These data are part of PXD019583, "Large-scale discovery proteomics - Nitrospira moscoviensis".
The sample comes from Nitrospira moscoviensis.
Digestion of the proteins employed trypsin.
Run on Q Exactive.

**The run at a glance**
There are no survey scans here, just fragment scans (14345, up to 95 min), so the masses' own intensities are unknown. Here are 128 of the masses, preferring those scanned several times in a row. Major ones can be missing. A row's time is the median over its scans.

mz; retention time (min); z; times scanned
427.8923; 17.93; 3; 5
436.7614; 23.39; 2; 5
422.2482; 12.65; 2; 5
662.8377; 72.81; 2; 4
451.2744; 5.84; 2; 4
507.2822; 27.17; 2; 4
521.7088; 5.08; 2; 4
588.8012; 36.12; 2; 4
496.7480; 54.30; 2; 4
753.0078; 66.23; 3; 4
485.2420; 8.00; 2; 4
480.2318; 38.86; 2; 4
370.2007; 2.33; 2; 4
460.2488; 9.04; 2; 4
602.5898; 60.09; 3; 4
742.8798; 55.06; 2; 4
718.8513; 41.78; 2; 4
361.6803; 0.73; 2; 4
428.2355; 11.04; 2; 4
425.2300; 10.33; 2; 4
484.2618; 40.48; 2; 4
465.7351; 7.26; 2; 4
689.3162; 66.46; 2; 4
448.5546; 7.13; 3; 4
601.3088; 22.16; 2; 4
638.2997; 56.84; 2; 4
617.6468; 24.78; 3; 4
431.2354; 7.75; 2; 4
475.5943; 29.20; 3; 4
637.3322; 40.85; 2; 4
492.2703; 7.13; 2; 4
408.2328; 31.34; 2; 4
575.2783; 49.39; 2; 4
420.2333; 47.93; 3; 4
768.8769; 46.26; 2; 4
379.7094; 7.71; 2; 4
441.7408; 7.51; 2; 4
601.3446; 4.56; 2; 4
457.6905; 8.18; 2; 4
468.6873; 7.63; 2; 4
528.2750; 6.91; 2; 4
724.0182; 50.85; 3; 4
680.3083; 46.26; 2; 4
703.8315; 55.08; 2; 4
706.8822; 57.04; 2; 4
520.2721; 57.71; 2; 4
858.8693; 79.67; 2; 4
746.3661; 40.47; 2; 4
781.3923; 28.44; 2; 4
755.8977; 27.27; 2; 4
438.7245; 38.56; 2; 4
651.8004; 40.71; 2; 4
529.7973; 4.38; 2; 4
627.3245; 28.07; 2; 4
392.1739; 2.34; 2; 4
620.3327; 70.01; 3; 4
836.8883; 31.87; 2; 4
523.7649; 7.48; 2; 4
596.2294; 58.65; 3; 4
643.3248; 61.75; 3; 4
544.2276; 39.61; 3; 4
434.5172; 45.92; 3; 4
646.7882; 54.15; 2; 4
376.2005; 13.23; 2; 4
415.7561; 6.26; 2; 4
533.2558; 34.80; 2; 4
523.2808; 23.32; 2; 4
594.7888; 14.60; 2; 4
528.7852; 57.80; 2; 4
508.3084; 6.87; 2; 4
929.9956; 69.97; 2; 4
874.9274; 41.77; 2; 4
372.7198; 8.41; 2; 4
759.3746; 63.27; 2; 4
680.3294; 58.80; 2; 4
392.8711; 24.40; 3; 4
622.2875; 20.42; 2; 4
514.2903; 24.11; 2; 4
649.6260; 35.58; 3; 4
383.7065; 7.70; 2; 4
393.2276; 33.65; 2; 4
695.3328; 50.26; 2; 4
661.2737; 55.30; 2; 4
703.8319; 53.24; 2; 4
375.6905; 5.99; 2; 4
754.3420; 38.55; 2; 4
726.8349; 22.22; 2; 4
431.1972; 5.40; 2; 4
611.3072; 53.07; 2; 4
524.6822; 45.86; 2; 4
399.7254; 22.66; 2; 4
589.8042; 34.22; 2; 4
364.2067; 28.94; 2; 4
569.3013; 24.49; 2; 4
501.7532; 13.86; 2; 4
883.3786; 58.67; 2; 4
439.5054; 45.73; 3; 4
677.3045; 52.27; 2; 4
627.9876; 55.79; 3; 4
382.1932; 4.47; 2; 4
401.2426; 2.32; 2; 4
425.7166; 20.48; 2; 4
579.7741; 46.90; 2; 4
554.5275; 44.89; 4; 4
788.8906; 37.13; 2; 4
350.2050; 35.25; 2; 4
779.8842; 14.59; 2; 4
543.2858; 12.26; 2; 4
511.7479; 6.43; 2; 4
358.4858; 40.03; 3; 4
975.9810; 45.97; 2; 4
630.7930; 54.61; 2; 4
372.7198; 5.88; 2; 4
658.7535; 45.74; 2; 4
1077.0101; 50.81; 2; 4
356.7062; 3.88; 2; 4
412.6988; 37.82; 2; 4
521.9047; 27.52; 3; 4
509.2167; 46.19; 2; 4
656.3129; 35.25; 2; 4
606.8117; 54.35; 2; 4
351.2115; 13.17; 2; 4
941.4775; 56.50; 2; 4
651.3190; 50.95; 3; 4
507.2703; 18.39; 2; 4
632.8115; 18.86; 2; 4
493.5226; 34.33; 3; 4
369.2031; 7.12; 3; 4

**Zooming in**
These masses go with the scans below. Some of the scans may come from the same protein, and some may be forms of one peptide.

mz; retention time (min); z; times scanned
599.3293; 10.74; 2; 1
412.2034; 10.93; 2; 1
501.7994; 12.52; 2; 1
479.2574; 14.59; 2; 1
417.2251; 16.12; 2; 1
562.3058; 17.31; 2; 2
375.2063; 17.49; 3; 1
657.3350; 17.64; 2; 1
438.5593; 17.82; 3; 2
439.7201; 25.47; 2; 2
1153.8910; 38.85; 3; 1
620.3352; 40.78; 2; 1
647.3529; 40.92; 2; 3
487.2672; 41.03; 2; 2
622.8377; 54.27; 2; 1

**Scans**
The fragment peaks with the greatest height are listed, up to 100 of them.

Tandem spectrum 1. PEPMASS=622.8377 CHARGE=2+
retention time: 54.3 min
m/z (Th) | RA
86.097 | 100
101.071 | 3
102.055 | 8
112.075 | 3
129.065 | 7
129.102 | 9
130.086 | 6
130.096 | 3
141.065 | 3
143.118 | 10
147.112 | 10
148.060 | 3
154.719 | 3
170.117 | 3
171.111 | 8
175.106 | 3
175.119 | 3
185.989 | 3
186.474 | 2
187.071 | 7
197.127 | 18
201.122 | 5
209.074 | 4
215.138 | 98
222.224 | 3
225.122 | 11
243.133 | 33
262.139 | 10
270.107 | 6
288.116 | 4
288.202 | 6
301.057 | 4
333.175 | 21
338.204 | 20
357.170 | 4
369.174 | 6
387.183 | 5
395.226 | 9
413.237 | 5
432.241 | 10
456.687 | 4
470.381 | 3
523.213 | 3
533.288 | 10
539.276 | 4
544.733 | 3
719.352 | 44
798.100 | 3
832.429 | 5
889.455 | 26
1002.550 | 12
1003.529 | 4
Fragment assignments: y1 +K 147.112, y2 +D 262.139, y3 +A 333.175, y4 +V 432.241, y5 +T 533.288, y7 +GE 719.352, y8 +I 832.429, y9 +G 889.455, y10 +L 1002.550, b2 +EI 243.133, b4 +LG 413.237, y1-18 129.102, y1-17 130.086, b2-18 225.122, b3-18 338.204, b4-18 395.226, a1 102.055, a2 215.138, internal-LG-28 143.118, internal-LG 171.111, internal-GE 187.071, internal-TV 201.122, internal-GET-18 270.107, internal-GET 288.116, internal-GETV 387.183, imm(L/I) 86.097
Proposed sequence: EILGIGETVADK, 0.99

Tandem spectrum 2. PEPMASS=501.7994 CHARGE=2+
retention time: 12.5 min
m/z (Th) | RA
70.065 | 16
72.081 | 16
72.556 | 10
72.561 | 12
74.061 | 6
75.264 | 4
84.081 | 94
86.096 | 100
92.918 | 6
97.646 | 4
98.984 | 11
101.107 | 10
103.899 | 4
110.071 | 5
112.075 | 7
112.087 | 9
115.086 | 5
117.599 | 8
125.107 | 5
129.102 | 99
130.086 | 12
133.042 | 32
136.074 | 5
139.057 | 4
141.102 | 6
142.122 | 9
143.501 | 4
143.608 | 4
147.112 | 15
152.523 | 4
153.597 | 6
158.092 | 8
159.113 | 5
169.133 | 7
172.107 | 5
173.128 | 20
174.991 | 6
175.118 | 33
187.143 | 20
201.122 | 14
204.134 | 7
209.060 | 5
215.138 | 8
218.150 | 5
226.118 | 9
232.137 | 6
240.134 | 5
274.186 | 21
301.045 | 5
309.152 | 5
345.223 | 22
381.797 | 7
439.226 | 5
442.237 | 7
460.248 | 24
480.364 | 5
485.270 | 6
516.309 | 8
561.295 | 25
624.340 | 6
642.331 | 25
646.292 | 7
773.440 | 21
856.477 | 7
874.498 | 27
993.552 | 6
Fragment assignments: y1 +R 175.118, y2 +V 274.186, y4 +IE 516.309, y7 +GTV 773.440, y8 +T 874.498, y1-17 158.092, y8-18 856.477, a1 101.107, imm(V) 72.081, imm(T) 74.061, imm(K-17) 84.081, imm(L/I) 86.096, imm(R-17) 112.087
Proposed sequence: KTGTVIEVR, 0.85

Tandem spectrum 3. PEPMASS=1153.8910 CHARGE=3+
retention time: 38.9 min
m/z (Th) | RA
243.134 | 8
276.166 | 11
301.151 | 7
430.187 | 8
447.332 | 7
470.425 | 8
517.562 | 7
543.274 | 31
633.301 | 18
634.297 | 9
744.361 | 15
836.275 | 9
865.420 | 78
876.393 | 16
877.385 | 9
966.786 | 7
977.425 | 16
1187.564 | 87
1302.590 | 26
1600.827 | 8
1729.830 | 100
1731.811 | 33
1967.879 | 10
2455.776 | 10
Fragment assignments: none made
Proposed sequence: no peptide assigned

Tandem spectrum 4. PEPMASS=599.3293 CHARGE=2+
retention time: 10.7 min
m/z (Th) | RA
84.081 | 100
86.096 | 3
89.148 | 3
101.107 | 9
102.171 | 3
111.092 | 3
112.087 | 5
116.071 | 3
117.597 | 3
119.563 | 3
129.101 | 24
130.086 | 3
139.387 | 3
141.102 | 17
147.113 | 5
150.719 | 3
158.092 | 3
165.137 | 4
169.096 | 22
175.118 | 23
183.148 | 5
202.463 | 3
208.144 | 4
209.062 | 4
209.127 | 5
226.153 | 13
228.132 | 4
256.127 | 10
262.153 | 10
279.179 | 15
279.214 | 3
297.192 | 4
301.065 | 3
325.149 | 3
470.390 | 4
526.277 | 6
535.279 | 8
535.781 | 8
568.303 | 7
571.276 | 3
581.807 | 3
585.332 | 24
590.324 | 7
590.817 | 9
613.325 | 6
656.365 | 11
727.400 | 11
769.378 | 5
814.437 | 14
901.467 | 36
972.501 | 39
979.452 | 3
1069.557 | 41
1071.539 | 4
Fragment assignments: y1 +R 175.118, y5 585.332, y6 +A 656.365, y7 +A 727.400, y8 +S 814.437, y9 +S 901.467, y10 +A 972.501, y11 +P 1069.557, y11(2+) 535.279, b2 +KP 226.153, b3 +A 297.192, b7 613.325, y1-17 158.092, y5-17 568.303, y11-18(2+) 526.277, b2-18 208.144, b2-17 209.127, b3-18 279.179, a1 101.107, prec-18(2+) 590.324, prec-17(2+) 590.817, internal-PA-28 141.102, internal-PA 169.096, internal-PAS 256.127, imm(K-17) 84.081, imm(L/I) 86.096, imm(R-17) 112.087, y11(2+)+i 535.781
Proposed sequence: KPASSAAPLAER, 0.99

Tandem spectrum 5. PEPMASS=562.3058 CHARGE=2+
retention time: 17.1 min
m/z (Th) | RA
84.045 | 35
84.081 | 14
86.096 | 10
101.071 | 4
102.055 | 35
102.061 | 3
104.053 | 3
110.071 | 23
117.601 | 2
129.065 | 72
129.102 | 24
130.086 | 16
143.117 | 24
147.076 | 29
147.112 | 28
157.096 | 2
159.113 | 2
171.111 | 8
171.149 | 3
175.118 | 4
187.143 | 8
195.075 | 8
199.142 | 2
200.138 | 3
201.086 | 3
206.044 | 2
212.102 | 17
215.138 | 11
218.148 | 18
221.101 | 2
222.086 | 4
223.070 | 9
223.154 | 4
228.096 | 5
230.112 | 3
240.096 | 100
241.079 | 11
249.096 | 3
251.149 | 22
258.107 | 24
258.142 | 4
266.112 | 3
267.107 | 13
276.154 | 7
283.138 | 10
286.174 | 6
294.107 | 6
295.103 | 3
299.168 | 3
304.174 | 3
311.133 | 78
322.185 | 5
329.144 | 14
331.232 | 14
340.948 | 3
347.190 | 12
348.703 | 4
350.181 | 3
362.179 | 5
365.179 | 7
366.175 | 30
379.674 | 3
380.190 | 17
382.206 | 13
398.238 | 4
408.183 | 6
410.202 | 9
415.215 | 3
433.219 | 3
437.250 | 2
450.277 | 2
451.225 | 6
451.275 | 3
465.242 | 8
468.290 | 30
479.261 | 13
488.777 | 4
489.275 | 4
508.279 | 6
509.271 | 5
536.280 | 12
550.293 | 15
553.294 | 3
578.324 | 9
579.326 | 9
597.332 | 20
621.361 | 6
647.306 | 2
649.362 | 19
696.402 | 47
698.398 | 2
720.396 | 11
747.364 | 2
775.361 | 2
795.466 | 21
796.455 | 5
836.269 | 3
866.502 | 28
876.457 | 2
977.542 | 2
Fragment assignments: y1 +K 147.112, y2 +A 218.148, y3 +L 331.232, y4 +H 468.290, y5 +E 597.332, y5(2+) 299.168, y6 +V 696.402, y6(2+) 348.703, y7 +V 795.466, y7(2+) 398.238, y8 +A 866.502, b2 +EQ 258.107, b3 +A 329.144, y1-18 129.102, y1-17 130.086, y2-18 200.138, y4-18 450.277, y5-18 579.326, y9-17 977.542, y9-18(2+) 488.777, y9-17(2+) 489.275, b2-18 240.096, b2-17 241.079, b3-18 311.133, b4-18 410.202, b5-18 509.271, b7-18 775.361, a1 102.055, a2 230.112, prec-18(2+) 553.294, internal-AV-28 143.117, internal-AV 171.111, internal-VV-28 171.149, internal-VV 199.142, internal-HL-28 223.154, internal-EH-18 249.096, internal-HL 251.149, internal-EH 267.107, internal-HLA 322.185, internal-EHL-18 362.179, internal-VEH 366.175, internal-EHL 380.190, internal-EHLA 451.225, internal-VVEH 465.242, internal-VEHL 479.261, imm(E-18) 84.045, imm(K-17) 84.081, imm(L/I) 86.096, imm(Q) 101.071, imm(H) 110.071
Proposed sequence: EQAVVEHLAK, 0.99

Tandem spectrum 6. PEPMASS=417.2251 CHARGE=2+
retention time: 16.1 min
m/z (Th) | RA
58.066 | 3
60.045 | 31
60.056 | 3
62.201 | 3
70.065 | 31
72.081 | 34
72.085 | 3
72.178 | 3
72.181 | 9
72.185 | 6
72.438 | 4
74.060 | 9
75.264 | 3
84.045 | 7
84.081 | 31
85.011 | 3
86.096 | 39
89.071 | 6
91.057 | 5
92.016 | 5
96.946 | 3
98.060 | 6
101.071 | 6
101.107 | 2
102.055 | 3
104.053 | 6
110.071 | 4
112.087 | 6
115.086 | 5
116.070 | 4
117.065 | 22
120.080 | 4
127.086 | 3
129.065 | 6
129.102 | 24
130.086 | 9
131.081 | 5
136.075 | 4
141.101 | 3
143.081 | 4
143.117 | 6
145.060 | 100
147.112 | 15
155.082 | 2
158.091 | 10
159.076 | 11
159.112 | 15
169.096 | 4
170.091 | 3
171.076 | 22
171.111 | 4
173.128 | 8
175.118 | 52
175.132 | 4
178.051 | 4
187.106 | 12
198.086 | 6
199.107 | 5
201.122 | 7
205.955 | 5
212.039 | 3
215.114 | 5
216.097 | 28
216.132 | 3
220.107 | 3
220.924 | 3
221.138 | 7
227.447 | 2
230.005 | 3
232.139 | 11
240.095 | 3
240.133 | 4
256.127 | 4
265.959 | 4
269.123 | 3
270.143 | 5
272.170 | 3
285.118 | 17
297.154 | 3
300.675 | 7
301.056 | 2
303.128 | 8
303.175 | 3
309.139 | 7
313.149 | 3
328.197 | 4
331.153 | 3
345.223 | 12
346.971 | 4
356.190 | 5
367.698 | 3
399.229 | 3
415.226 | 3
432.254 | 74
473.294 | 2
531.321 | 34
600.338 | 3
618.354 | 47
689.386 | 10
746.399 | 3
Fragment assignments: y1 +R 175.118, y2 +G 232.139, y3 +L 345.223, y4 +S 432.254, y5 +V 531.321, y6 +S 618.354, y7 +A 689.386, b2 +SG 145.060, b3 +A 216.097, b4 +S 303.128, y1-17 158.091, y2-17 215.114, y3-17 328.197, y4-17 415.226, y6-18 600.338, y6-18(2+) 300.675, b3-18 198.086, b4-18 285.118, a1 60.045, a2 117.065, internal-GA-28 101.071, internal-GA 129.065, internal-AS-28 131.081, internal-LG-28 143.117, internal-AS 159.076, internal-SV-28 159.112, internal-SV-18 169.096, internal-LG 171.111, internal-SL-28 173.128, internal-SV 187.106, internal-SL 201.122, imm(V) 72.081, imm(L/I) 86.096, imm(R-17) 112.087
Proposed sequence: SGASVSLGR, 0.99

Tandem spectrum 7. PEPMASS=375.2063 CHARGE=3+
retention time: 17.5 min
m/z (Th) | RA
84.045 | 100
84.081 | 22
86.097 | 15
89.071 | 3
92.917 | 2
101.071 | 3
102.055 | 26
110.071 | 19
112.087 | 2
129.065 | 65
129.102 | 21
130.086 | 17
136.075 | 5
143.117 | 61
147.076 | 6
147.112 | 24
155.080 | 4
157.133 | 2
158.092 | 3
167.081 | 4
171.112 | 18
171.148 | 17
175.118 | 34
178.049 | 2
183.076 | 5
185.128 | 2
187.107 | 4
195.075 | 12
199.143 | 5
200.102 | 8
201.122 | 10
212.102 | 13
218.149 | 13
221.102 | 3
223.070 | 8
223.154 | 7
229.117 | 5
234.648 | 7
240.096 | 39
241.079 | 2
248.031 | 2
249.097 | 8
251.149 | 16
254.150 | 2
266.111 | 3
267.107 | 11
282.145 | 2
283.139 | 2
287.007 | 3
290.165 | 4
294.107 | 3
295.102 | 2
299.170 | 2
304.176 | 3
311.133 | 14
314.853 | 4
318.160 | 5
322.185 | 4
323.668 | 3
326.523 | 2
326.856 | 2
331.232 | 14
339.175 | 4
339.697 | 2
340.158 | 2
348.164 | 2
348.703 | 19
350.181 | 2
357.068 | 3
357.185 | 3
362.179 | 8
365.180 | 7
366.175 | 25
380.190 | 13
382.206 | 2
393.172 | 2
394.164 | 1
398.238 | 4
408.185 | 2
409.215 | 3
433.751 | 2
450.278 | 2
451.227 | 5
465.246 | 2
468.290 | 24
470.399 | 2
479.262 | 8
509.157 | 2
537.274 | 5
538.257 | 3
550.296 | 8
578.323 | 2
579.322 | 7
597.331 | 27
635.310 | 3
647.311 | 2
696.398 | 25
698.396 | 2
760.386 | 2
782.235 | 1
The same neutral mass as scan 5, at another charge and at about the same time. The peaks in common include scan 5's y2, y3, y4, y5, y5(2+), y6, y6(2+) and y7(2+).
Fragment assignments: y1 +K 147.112, y2 +A 218.149, y3 +L 331.232, y4 +H 468.290, y4(2+) 234.648, y5 +E 597.331, y5(2+) 299.170, y6 +V 696.398, y6(2+) 348.703, y7(2+) +V 398.238, y8(2+) +A 433.751, y1-18 129.102, y1-17 130.086, y2-17 201.122, y4-18 450.278, y5-18 579.322, y5-18(2+) 290.165, y6-18(2+) 339.697, b2-18 240.096, b2-17 241.079, b3-18 311.133, a1 102.055, internal-HLA 322.185, internal-VEH-18 348.164, internal-EHL-18 362.179, internal-VEH 366.175, internal-EHL 380.190, internal-EHLA 451.227, internal-VVEH 465.246, imm(E-18) 84.045, imm(K-17) 84.081, imm(L/I) 86.097, imm(Q) 101.071, imm(H) 110.071
Proposed sequence: EQAVVEHLAK, 0.99

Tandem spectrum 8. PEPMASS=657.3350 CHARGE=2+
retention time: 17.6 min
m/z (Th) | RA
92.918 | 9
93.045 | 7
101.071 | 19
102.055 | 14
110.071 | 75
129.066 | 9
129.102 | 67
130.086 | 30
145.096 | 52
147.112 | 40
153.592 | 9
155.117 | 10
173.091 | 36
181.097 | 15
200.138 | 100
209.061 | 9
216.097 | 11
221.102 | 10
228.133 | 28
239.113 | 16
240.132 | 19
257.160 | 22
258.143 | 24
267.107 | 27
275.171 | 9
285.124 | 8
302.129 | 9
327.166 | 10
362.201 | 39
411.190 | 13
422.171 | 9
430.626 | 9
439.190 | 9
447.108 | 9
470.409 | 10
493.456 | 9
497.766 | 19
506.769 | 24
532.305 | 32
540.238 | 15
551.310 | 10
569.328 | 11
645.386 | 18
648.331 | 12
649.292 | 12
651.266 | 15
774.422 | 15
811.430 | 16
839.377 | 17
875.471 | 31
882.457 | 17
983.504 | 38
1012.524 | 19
Fragment assignments: y1 +K 147.112, y2 +Q 275.171, y3 +S 362.201, y5 +GL 532.305, y6 +L 645.386, y7 +E 774.422, y8 +T 875.471, y9 +H 1012.524, y9(2+) 506.769, b2 +TA 173.091, b3 +E 302.129, b4 +H 439.190, b5 +T 540.238, b8 +ELG 839.377, y1-18 129.102, y1-17 130.086, y2-18 257.160, y2-17 258.143, y9-18(2+) 497.766, b6-18 651.266, b8-18(2+) 411.190, a2 145.096, prec-18(2+) 648.331, internal-SQ 216.097, internal-HT-18 221.102, internal-HT 239.113, internal-EH 267.107, imm(Q) 101.071, imm(E) 102.055, imm(H) 110.071
Proposed sequence: TAEHTELGLSQK, 0.99

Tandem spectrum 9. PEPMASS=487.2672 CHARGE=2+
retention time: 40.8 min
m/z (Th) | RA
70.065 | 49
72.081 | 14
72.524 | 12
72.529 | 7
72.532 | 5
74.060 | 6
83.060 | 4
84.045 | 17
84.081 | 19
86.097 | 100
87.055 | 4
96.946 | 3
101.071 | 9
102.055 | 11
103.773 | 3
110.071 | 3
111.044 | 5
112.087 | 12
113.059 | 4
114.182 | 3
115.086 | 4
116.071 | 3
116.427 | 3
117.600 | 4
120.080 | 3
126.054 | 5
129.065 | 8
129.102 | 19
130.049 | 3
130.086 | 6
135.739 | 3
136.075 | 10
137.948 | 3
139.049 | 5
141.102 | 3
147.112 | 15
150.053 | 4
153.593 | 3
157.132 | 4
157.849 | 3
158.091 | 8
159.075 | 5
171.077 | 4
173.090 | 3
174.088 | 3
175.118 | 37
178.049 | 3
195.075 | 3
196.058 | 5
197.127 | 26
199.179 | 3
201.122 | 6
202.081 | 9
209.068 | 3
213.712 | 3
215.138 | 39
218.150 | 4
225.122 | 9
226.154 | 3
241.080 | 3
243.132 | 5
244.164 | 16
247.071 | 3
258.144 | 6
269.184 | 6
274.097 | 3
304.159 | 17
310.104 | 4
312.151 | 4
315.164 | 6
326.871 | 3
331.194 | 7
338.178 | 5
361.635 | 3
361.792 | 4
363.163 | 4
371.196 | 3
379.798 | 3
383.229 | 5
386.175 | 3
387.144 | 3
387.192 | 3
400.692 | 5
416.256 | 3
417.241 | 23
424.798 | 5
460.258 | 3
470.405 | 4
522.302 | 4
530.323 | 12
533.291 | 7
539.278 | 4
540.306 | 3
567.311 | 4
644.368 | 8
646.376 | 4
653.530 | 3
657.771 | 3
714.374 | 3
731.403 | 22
Fragment assignments: y1 +R 175.118, y2 +E 304.159, y3 +I 417.241, y4 +L 530.323, y5 +N 644.368, y6 +S 731.403, b2 +EL 243.132, y1-17 158.091, y6-17 714.374, b2-18 225.122, b3-18 312.151, b5-18 539.278, a1 102.055, a2 215.138, internal-LSN 315.164, imm(E-18) 84.045, imm(L/I) 86.097, imm(N) 87.055, imm(R-17) 112.087
Proposed sequence: ELSNLIER, 0.99

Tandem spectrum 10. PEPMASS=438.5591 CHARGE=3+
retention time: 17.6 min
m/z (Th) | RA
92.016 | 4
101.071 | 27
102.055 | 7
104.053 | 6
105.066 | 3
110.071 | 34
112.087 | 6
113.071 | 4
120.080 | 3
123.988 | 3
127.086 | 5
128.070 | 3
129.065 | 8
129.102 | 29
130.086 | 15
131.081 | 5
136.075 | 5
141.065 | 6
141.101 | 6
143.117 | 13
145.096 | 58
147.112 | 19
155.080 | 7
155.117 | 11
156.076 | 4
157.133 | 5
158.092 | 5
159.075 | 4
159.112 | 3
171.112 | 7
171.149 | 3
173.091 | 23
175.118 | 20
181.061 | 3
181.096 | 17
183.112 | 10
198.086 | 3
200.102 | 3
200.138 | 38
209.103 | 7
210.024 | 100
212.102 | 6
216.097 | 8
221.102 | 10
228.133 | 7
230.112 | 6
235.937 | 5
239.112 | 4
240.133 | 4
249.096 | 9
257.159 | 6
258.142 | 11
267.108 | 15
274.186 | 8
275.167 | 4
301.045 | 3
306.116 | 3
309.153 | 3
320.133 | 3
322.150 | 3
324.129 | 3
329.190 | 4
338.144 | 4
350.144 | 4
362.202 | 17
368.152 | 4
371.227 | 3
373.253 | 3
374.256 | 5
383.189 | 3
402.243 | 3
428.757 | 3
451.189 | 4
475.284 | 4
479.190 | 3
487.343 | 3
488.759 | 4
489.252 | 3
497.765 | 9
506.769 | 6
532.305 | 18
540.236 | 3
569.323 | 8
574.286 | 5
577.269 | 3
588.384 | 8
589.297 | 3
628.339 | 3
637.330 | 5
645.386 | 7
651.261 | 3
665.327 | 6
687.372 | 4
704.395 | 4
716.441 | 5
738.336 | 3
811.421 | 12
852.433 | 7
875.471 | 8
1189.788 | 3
The same neutral mass as scan 8, at another charge and at about the same time. Shared peaks include that scan's b5, y1, y2, y3, y5, y6, y8 and y9(2+).
Fragment assignments: y1 +K 147.112, y2 +Q 275.167, y3 +S 362.202, y4 +L 475.284, y5 +G 532.305, y6 +L 645.386, y8 +TE 875.471, y9(2+) +H 506.769, b2 +TA 173.091, b5 +EHT 540.236, y1-18 129.102, y1-17 130.086, y2-18 257.159, y2-17 258.142, y9-18(2+) 497.765, b2-18 155.080, b6-18 651.261, a2 145.096, internal-AEH-18 320.133, internal-AEH 338.144, internal-EHT-18 350.144, internal-EHT 368.152, internal-LGLS 371.227, imm(Q) 101.071, imm(E) 102.055, imm(H) 110.071
Proposed sequence: TAEHTELGLSQK, 0.99

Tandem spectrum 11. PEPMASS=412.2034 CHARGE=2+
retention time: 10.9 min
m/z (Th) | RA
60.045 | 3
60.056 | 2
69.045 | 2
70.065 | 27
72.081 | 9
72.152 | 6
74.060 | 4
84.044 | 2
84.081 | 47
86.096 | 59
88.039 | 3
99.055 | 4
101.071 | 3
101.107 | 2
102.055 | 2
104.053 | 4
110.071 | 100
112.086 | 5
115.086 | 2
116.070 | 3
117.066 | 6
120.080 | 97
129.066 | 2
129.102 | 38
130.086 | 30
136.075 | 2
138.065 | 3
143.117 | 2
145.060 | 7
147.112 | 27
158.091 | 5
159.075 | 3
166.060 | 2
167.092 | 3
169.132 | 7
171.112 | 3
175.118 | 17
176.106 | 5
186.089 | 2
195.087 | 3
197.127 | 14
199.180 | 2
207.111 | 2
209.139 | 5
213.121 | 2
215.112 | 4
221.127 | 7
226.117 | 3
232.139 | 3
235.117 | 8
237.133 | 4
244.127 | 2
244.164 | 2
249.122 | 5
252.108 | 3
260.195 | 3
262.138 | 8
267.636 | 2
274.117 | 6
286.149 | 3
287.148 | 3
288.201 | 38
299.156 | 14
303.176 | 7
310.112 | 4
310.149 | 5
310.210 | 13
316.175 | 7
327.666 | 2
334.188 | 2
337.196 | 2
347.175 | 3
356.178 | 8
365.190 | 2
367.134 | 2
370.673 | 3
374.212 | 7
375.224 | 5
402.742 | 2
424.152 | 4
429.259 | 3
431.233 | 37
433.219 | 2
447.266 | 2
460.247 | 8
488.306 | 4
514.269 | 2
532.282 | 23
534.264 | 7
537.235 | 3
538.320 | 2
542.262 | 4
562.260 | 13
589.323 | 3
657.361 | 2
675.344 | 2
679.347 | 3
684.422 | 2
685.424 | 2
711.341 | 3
Fragment assignments: y1 +R 175.118, y2 +G 232.139, y3 +A 303.176, y4 +A 374.212, y5 +G 431.233, y6 +T 532.282, y7 +F 679.347, b2 +GS 145.060, y1-17 158.091, y2-17 215.112, y3-17 286.149, y6-18 514.269, b3-18 274.117, a2 117.066, imm(S) 60.045, imm(T) 74.060, imm(R-17) 112.086, imm(F) 120.080
Proposed sequence: GSFTGAAGR, 0.99
Likely interfering peptide: HPVLIDK [z=2] - y1 147.112, b2 235.117, y2 262.138, b3 334.188, y3 375.224, b4 447.266, y4 488.306, y6 684.422

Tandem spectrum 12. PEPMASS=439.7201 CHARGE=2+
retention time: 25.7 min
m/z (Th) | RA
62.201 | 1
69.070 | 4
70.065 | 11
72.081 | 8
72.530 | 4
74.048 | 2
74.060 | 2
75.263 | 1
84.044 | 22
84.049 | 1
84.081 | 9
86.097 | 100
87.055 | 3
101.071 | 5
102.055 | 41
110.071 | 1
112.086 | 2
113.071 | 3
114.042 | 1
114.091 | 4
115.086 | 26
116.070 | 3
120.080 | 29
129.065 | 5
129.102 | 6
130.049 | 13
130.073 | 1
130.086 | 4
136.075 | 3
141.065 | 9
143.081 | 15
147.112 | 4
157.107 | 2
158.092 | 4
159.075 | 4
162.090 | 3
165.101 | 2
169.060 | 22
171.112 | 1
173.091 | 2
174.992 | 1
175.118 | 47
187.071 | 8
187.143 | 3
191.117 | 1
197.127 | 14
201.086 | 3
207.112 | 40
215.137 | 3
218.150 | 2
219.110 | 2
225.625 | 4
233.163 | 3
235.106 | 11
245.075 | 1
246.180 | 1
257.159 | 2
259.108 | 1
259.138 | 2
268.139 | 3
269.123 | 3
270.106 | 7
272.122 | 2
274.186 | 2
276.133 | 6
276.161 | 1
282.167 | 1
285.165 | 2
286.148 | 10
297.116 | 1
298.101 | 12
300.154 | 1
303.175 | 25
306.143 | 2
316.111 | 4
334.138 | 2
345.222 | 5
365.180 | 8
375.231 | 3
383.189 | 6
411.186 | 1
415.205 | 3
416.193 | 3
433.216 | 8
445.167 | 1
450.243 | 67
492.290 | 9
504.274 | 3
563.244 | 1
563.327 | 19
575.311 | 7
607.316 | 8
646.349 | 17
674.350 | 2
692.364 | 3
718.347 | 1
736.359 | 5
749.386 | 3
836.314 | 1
Fragment assignments: y1 +R 175.118, y2 +Q 303.175, y3 +F 450.243, y4 +I 563.327, y4(2+) 282.167, y5 +E 692.364, y6 +G 749.386, b2 +EG 187.071, b3 +E 316.111, y1-18 157.107, y1-17 158.092, y2-18 285.165, y2-17 286.148, y3-17 433.216, b2-18 169.060, b3-18 298.101, b4-18 411.186, a1 102.055, a2 159.075, internal-FQ 276.133, internal-GEI 300.154, imm(E-18) 84.044, imm(L/I) 86.097, imm(Q) 101.071, imm(R-17) 112.086, imm(F) 120.080
Proposed sequence: EGEIFQR, 0.99
Likely interfering peptide: AAEDFAVR [z=2] - b2 143.081, b3 272.122, y2 274.186, y3 345.222, y4 492.290, y5 607.316, y6 736.359

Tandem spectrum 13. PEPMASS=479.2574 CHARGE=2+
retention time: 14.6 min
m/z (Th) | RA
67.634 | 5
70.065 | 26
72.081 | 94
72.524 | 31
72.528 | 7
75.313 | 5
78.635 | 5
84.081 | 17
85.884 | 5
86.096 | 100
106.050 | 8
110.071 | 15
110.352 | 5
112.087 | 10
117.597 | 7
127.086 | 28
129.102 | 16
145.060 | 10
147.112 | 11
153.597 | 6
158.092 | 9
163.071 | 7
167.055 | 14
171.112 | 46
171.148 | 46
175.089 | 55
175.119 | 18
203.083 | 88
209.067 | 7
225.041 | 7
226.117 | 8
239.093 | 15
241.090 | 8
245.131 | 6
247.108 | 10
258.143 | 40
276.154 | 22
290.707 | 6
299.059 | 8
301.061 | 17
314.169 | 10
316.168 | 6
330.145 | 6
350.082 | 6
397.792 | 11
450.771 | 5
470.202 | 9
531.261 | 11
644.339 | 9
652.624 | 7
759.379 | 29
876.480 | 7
Fragment assignments: y1 +R 175.119, y4 +NNQ 531.261, y5 +L 644.339, y6 +D 759.379, b3 +VVD 314.169, y1-17 158.092, a2 171.148, imm(V) 72.081, imm(L/I) 86.096, imm(R-17) 112.087
Proposed sequence: VVDLNNQR, 0.95

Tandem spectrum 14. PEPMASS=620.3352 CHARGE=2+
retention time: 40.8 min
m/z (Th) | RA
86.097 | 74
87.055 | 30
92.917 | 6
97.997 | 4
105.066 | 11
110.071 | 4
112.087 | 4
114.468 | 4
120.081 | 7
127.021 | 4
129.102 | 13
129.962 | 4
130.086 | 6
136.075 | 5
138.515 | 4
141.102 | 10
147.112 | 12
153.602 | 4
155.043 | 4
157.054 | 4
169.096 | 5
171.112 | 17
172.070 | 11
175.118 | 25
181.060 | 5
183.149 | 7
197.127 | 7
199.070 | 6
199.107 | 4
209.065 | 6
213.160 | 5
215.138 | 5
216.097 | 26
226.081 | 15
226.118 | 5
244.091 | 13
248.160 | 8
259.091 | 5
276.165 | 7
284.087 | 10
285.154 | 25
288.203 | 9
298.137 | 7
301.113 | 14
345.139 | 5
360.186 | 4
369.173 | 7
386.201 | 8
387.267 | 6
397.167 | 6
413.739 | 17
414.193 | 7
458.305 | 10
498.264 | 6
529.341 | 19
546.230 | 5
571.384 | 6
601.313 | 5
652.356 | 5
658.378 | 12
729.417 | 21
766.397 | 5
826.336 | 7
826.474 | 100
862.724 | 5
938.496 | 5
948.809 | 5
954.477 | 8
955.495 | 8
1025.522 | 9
Fragment assignments: y1 +R 175.118, y2 +L 288.203, y3 +V 387.267, y4 +A 458.305, y5 +A 529.341, y6 +E 658.378, y7 +A 729.417, y8 +P 826.474, y8(2+) 413.739, y9 +E 955.495, b2 +LG 171.112, b3 +N 285.154, b4 +E 414.193, y9-17 938.496, b4-17 397.167, a4 386.201, internal-PA-28 141.102, internal-PA 169.096, internal-GN 172.070, internal-VL 213.160, internal-NE-28 216.097, internal-NE-18 226.081, internal-NE 244.091, internal-EPA 298.137, internal-GNE 301.113, internal-PAEA 369.173, imm(L/I) 86.097, imm(N) 87.055, imm(R-17) 112.087
Proposed sequence: LGNEPAEAAVLR, 0.99

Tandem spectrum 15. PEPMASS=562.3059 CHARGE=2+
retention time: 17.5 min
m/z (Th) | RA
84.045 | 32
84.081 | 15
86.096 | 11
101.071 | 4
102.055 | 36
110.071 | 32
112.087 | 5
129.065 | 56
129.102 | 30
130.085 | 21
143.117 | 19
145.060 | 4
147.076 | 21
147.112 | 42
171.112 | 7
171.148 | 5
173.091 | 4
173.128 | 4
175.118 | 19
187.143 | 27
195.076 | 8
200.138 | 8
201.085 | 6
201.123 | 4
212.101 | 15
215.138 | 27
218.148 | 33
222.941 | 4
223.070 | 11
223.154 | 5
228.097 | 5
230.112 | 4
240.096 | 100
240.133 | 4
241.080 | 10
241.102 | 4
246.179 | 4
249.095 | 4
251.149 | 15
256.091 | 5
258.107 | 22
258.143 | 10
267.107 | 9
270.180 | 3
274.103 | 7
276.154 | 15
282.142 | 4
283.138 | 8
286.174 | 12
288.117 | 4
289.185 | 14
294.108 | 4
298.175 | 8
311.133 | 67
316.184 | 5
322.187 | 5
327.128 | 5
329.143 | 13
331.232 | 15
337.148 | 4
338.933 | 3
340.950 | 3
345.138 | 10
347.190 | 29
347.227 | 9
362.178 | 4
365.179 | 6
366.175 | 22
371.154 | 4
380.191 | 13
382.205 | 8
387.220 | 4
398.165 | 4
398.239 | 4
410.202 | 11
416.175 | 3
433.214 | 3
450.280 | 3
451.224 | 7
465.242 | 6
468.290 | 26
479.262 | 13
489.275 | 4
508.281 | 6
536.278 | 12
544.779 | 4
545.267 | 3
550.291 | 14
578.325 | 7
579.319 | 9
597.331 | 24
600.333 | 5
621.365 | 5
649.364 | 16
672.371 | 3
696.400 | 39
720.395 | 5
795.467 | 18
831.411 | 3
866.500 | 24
Same neutral mass as scan 7, at another charge and at about the same time. Recurring here: scan 7's y1, y2, y3, y4, y5, y6 and y7(2+).
Fragment assignments: y1 +K 147.112, y2 +A 218.148, y3 +L 331.232, y4 +H 468.290, y5 +E 597.331, y6 +V 696.400, y7 +V 795.467, y7(2+) 398.239, y8 +A 866.500, b2 +EQ 258.107, b3 +A 329.143, y1-18 129.102, y1-17 130.085, y2-18 200.138, y2-17 201.123, y4-18 450.280, y5-18 579.319, y9-17(2+) 489.275, b2-18 240.096, b2-17 241.080, b3-18 311.133, b4-18 410.202, a1 102.055, a2 230.112, internal-AV-28 143.117, internal-AV 171.112, internal-HL-28 223.154, internal-EH-18 249.095, internal-HL 251.149, internal-EH 267.107, internal-AVV 270.180, internal-HLA 322.187, internal-EHL-18 362.178, internal-VEH 366.175, internal-EHL 380.191, internal-EHLA 451.224, internal-VVEH 465.242, internal-VEHL 479.262, imm(E-18) 84.045, imm(K-17) 84.081, imm(L/I) 86.096, imm(Q) 101.071, imm(H) 110.071
Proposed sequence: EQAVVEHLAK, 0.99

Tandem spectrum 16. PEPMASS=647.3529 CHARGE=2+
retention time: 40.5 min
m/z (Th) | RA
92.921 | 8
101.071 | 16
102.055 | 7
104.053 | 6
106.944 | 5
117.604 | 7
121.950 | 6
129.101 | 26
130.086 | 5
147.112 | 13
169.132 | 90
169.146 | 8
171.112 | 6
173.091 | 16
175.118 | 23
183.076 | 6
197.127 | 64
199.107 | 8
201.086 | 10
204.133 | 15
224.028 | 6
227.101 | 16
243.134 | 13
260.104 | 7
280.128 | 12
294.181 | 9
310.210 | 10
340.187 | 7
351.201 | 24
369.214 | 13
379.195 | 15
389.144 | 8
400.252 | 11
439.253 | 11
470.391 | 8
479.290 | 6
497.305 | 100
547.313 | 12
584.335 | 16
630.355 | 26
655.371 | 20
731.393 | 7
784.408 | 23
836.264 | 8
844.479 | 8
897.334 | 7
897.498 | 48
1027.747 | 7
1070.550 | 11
Fragment assignments: y1 +K 147.112, y2 +G 204.133, y4 +PV 400.252, y5 +P 497.305, y6 +S 584.335, y7 +A 655.371, y8 +E 784.408, y9 +L 897.498, y11(2+) +PV 547.313, b2 +EA 201.086, y1-18 129.101, y1-17 130.086, b2-18 183.076, b3-18 280.128, b4-18 379.195, a1 102.055, a2 173.091, internal-PV-28 169.132, internal-PV 197.127, internal-LE 243.134, internal-PPV 294.181, internal-PVL 310.210, internal-PPVG 351.201, internal-PVLE 439.253
Proposed sequence: EAPVLEASPPVGK, 0.99

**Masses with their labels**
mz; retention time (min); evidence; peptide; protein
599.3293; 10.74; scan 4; KPASSAAPLAER; Replication-associated recombination protein A (A0A0K2GIL3)
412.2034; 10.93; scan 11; GSFTGAAGR; atoC
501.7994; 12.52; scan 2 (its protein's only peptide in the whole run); KTGTVIEVR; Aklaviketone reductase (A0A0K2GCI7) (rests on one peptide)
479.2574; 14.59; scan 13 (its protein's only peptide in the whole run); VVDLNNQR; cstA (rests on one peptide)
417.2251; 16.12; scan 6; SGASVSLGR; Outer membrane protein assembly factor BamA (A0A0K2GH52)
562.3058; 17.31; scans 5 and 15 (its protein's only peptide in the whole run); EQAVVEHLAK; HTH luxR-type domain-containing protein (A0A0K2GFT1) (rests on one peptide)
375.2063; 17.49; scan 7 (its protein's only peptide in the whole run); EQAVVEHLAK; HTH luxR-type domain-containing protein (A0A0K2GFT1) (rests on one peptide)
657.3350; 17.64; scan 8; TAEHTELGLSQK; IPT/TIG domain-containing protein (A0A0K2GD69)
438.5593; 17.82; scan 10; TAEHTELGLSQK; IPT/TIG domain-containing protein (A0A0K2GD69)
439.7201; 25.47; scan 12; EGEIFQR; Outer membrane protein assembly factor BamA (A0A0K2GH52)
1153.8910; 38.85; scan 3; unknown; -
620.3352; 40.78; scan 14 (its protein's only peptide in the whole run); LGNEPAEAAVLR; Uncharacterized protein (A0A0K2GE28) (rests on one peptide)
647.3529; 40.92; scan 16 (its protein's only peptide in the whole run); EAPVLEASPPVGK; Uncharacterized protein (A0A0K2GDC0) (rests on one peptide)
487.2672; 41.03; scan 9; ELSNLIER; atoC
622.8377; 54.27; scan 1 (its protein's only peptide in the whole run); EILGIGETVADK; moeB (rests on one peptide)

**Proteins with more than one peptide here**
- Scans 6 and 12: 2 peptides of Outer membrane protein assembly factor BamA (NITMOv2_3540, A0A0K2GH52). These scans cover residues 321-327 and 531-539 of its 780 residues.
- Scans 9 and 11: 2 peptides of Sigma-54 dependent transcriptional regulator (atoC, A0A0K2GEN3). These scans cover residues 219-227 and 363-370 of its 470 residues.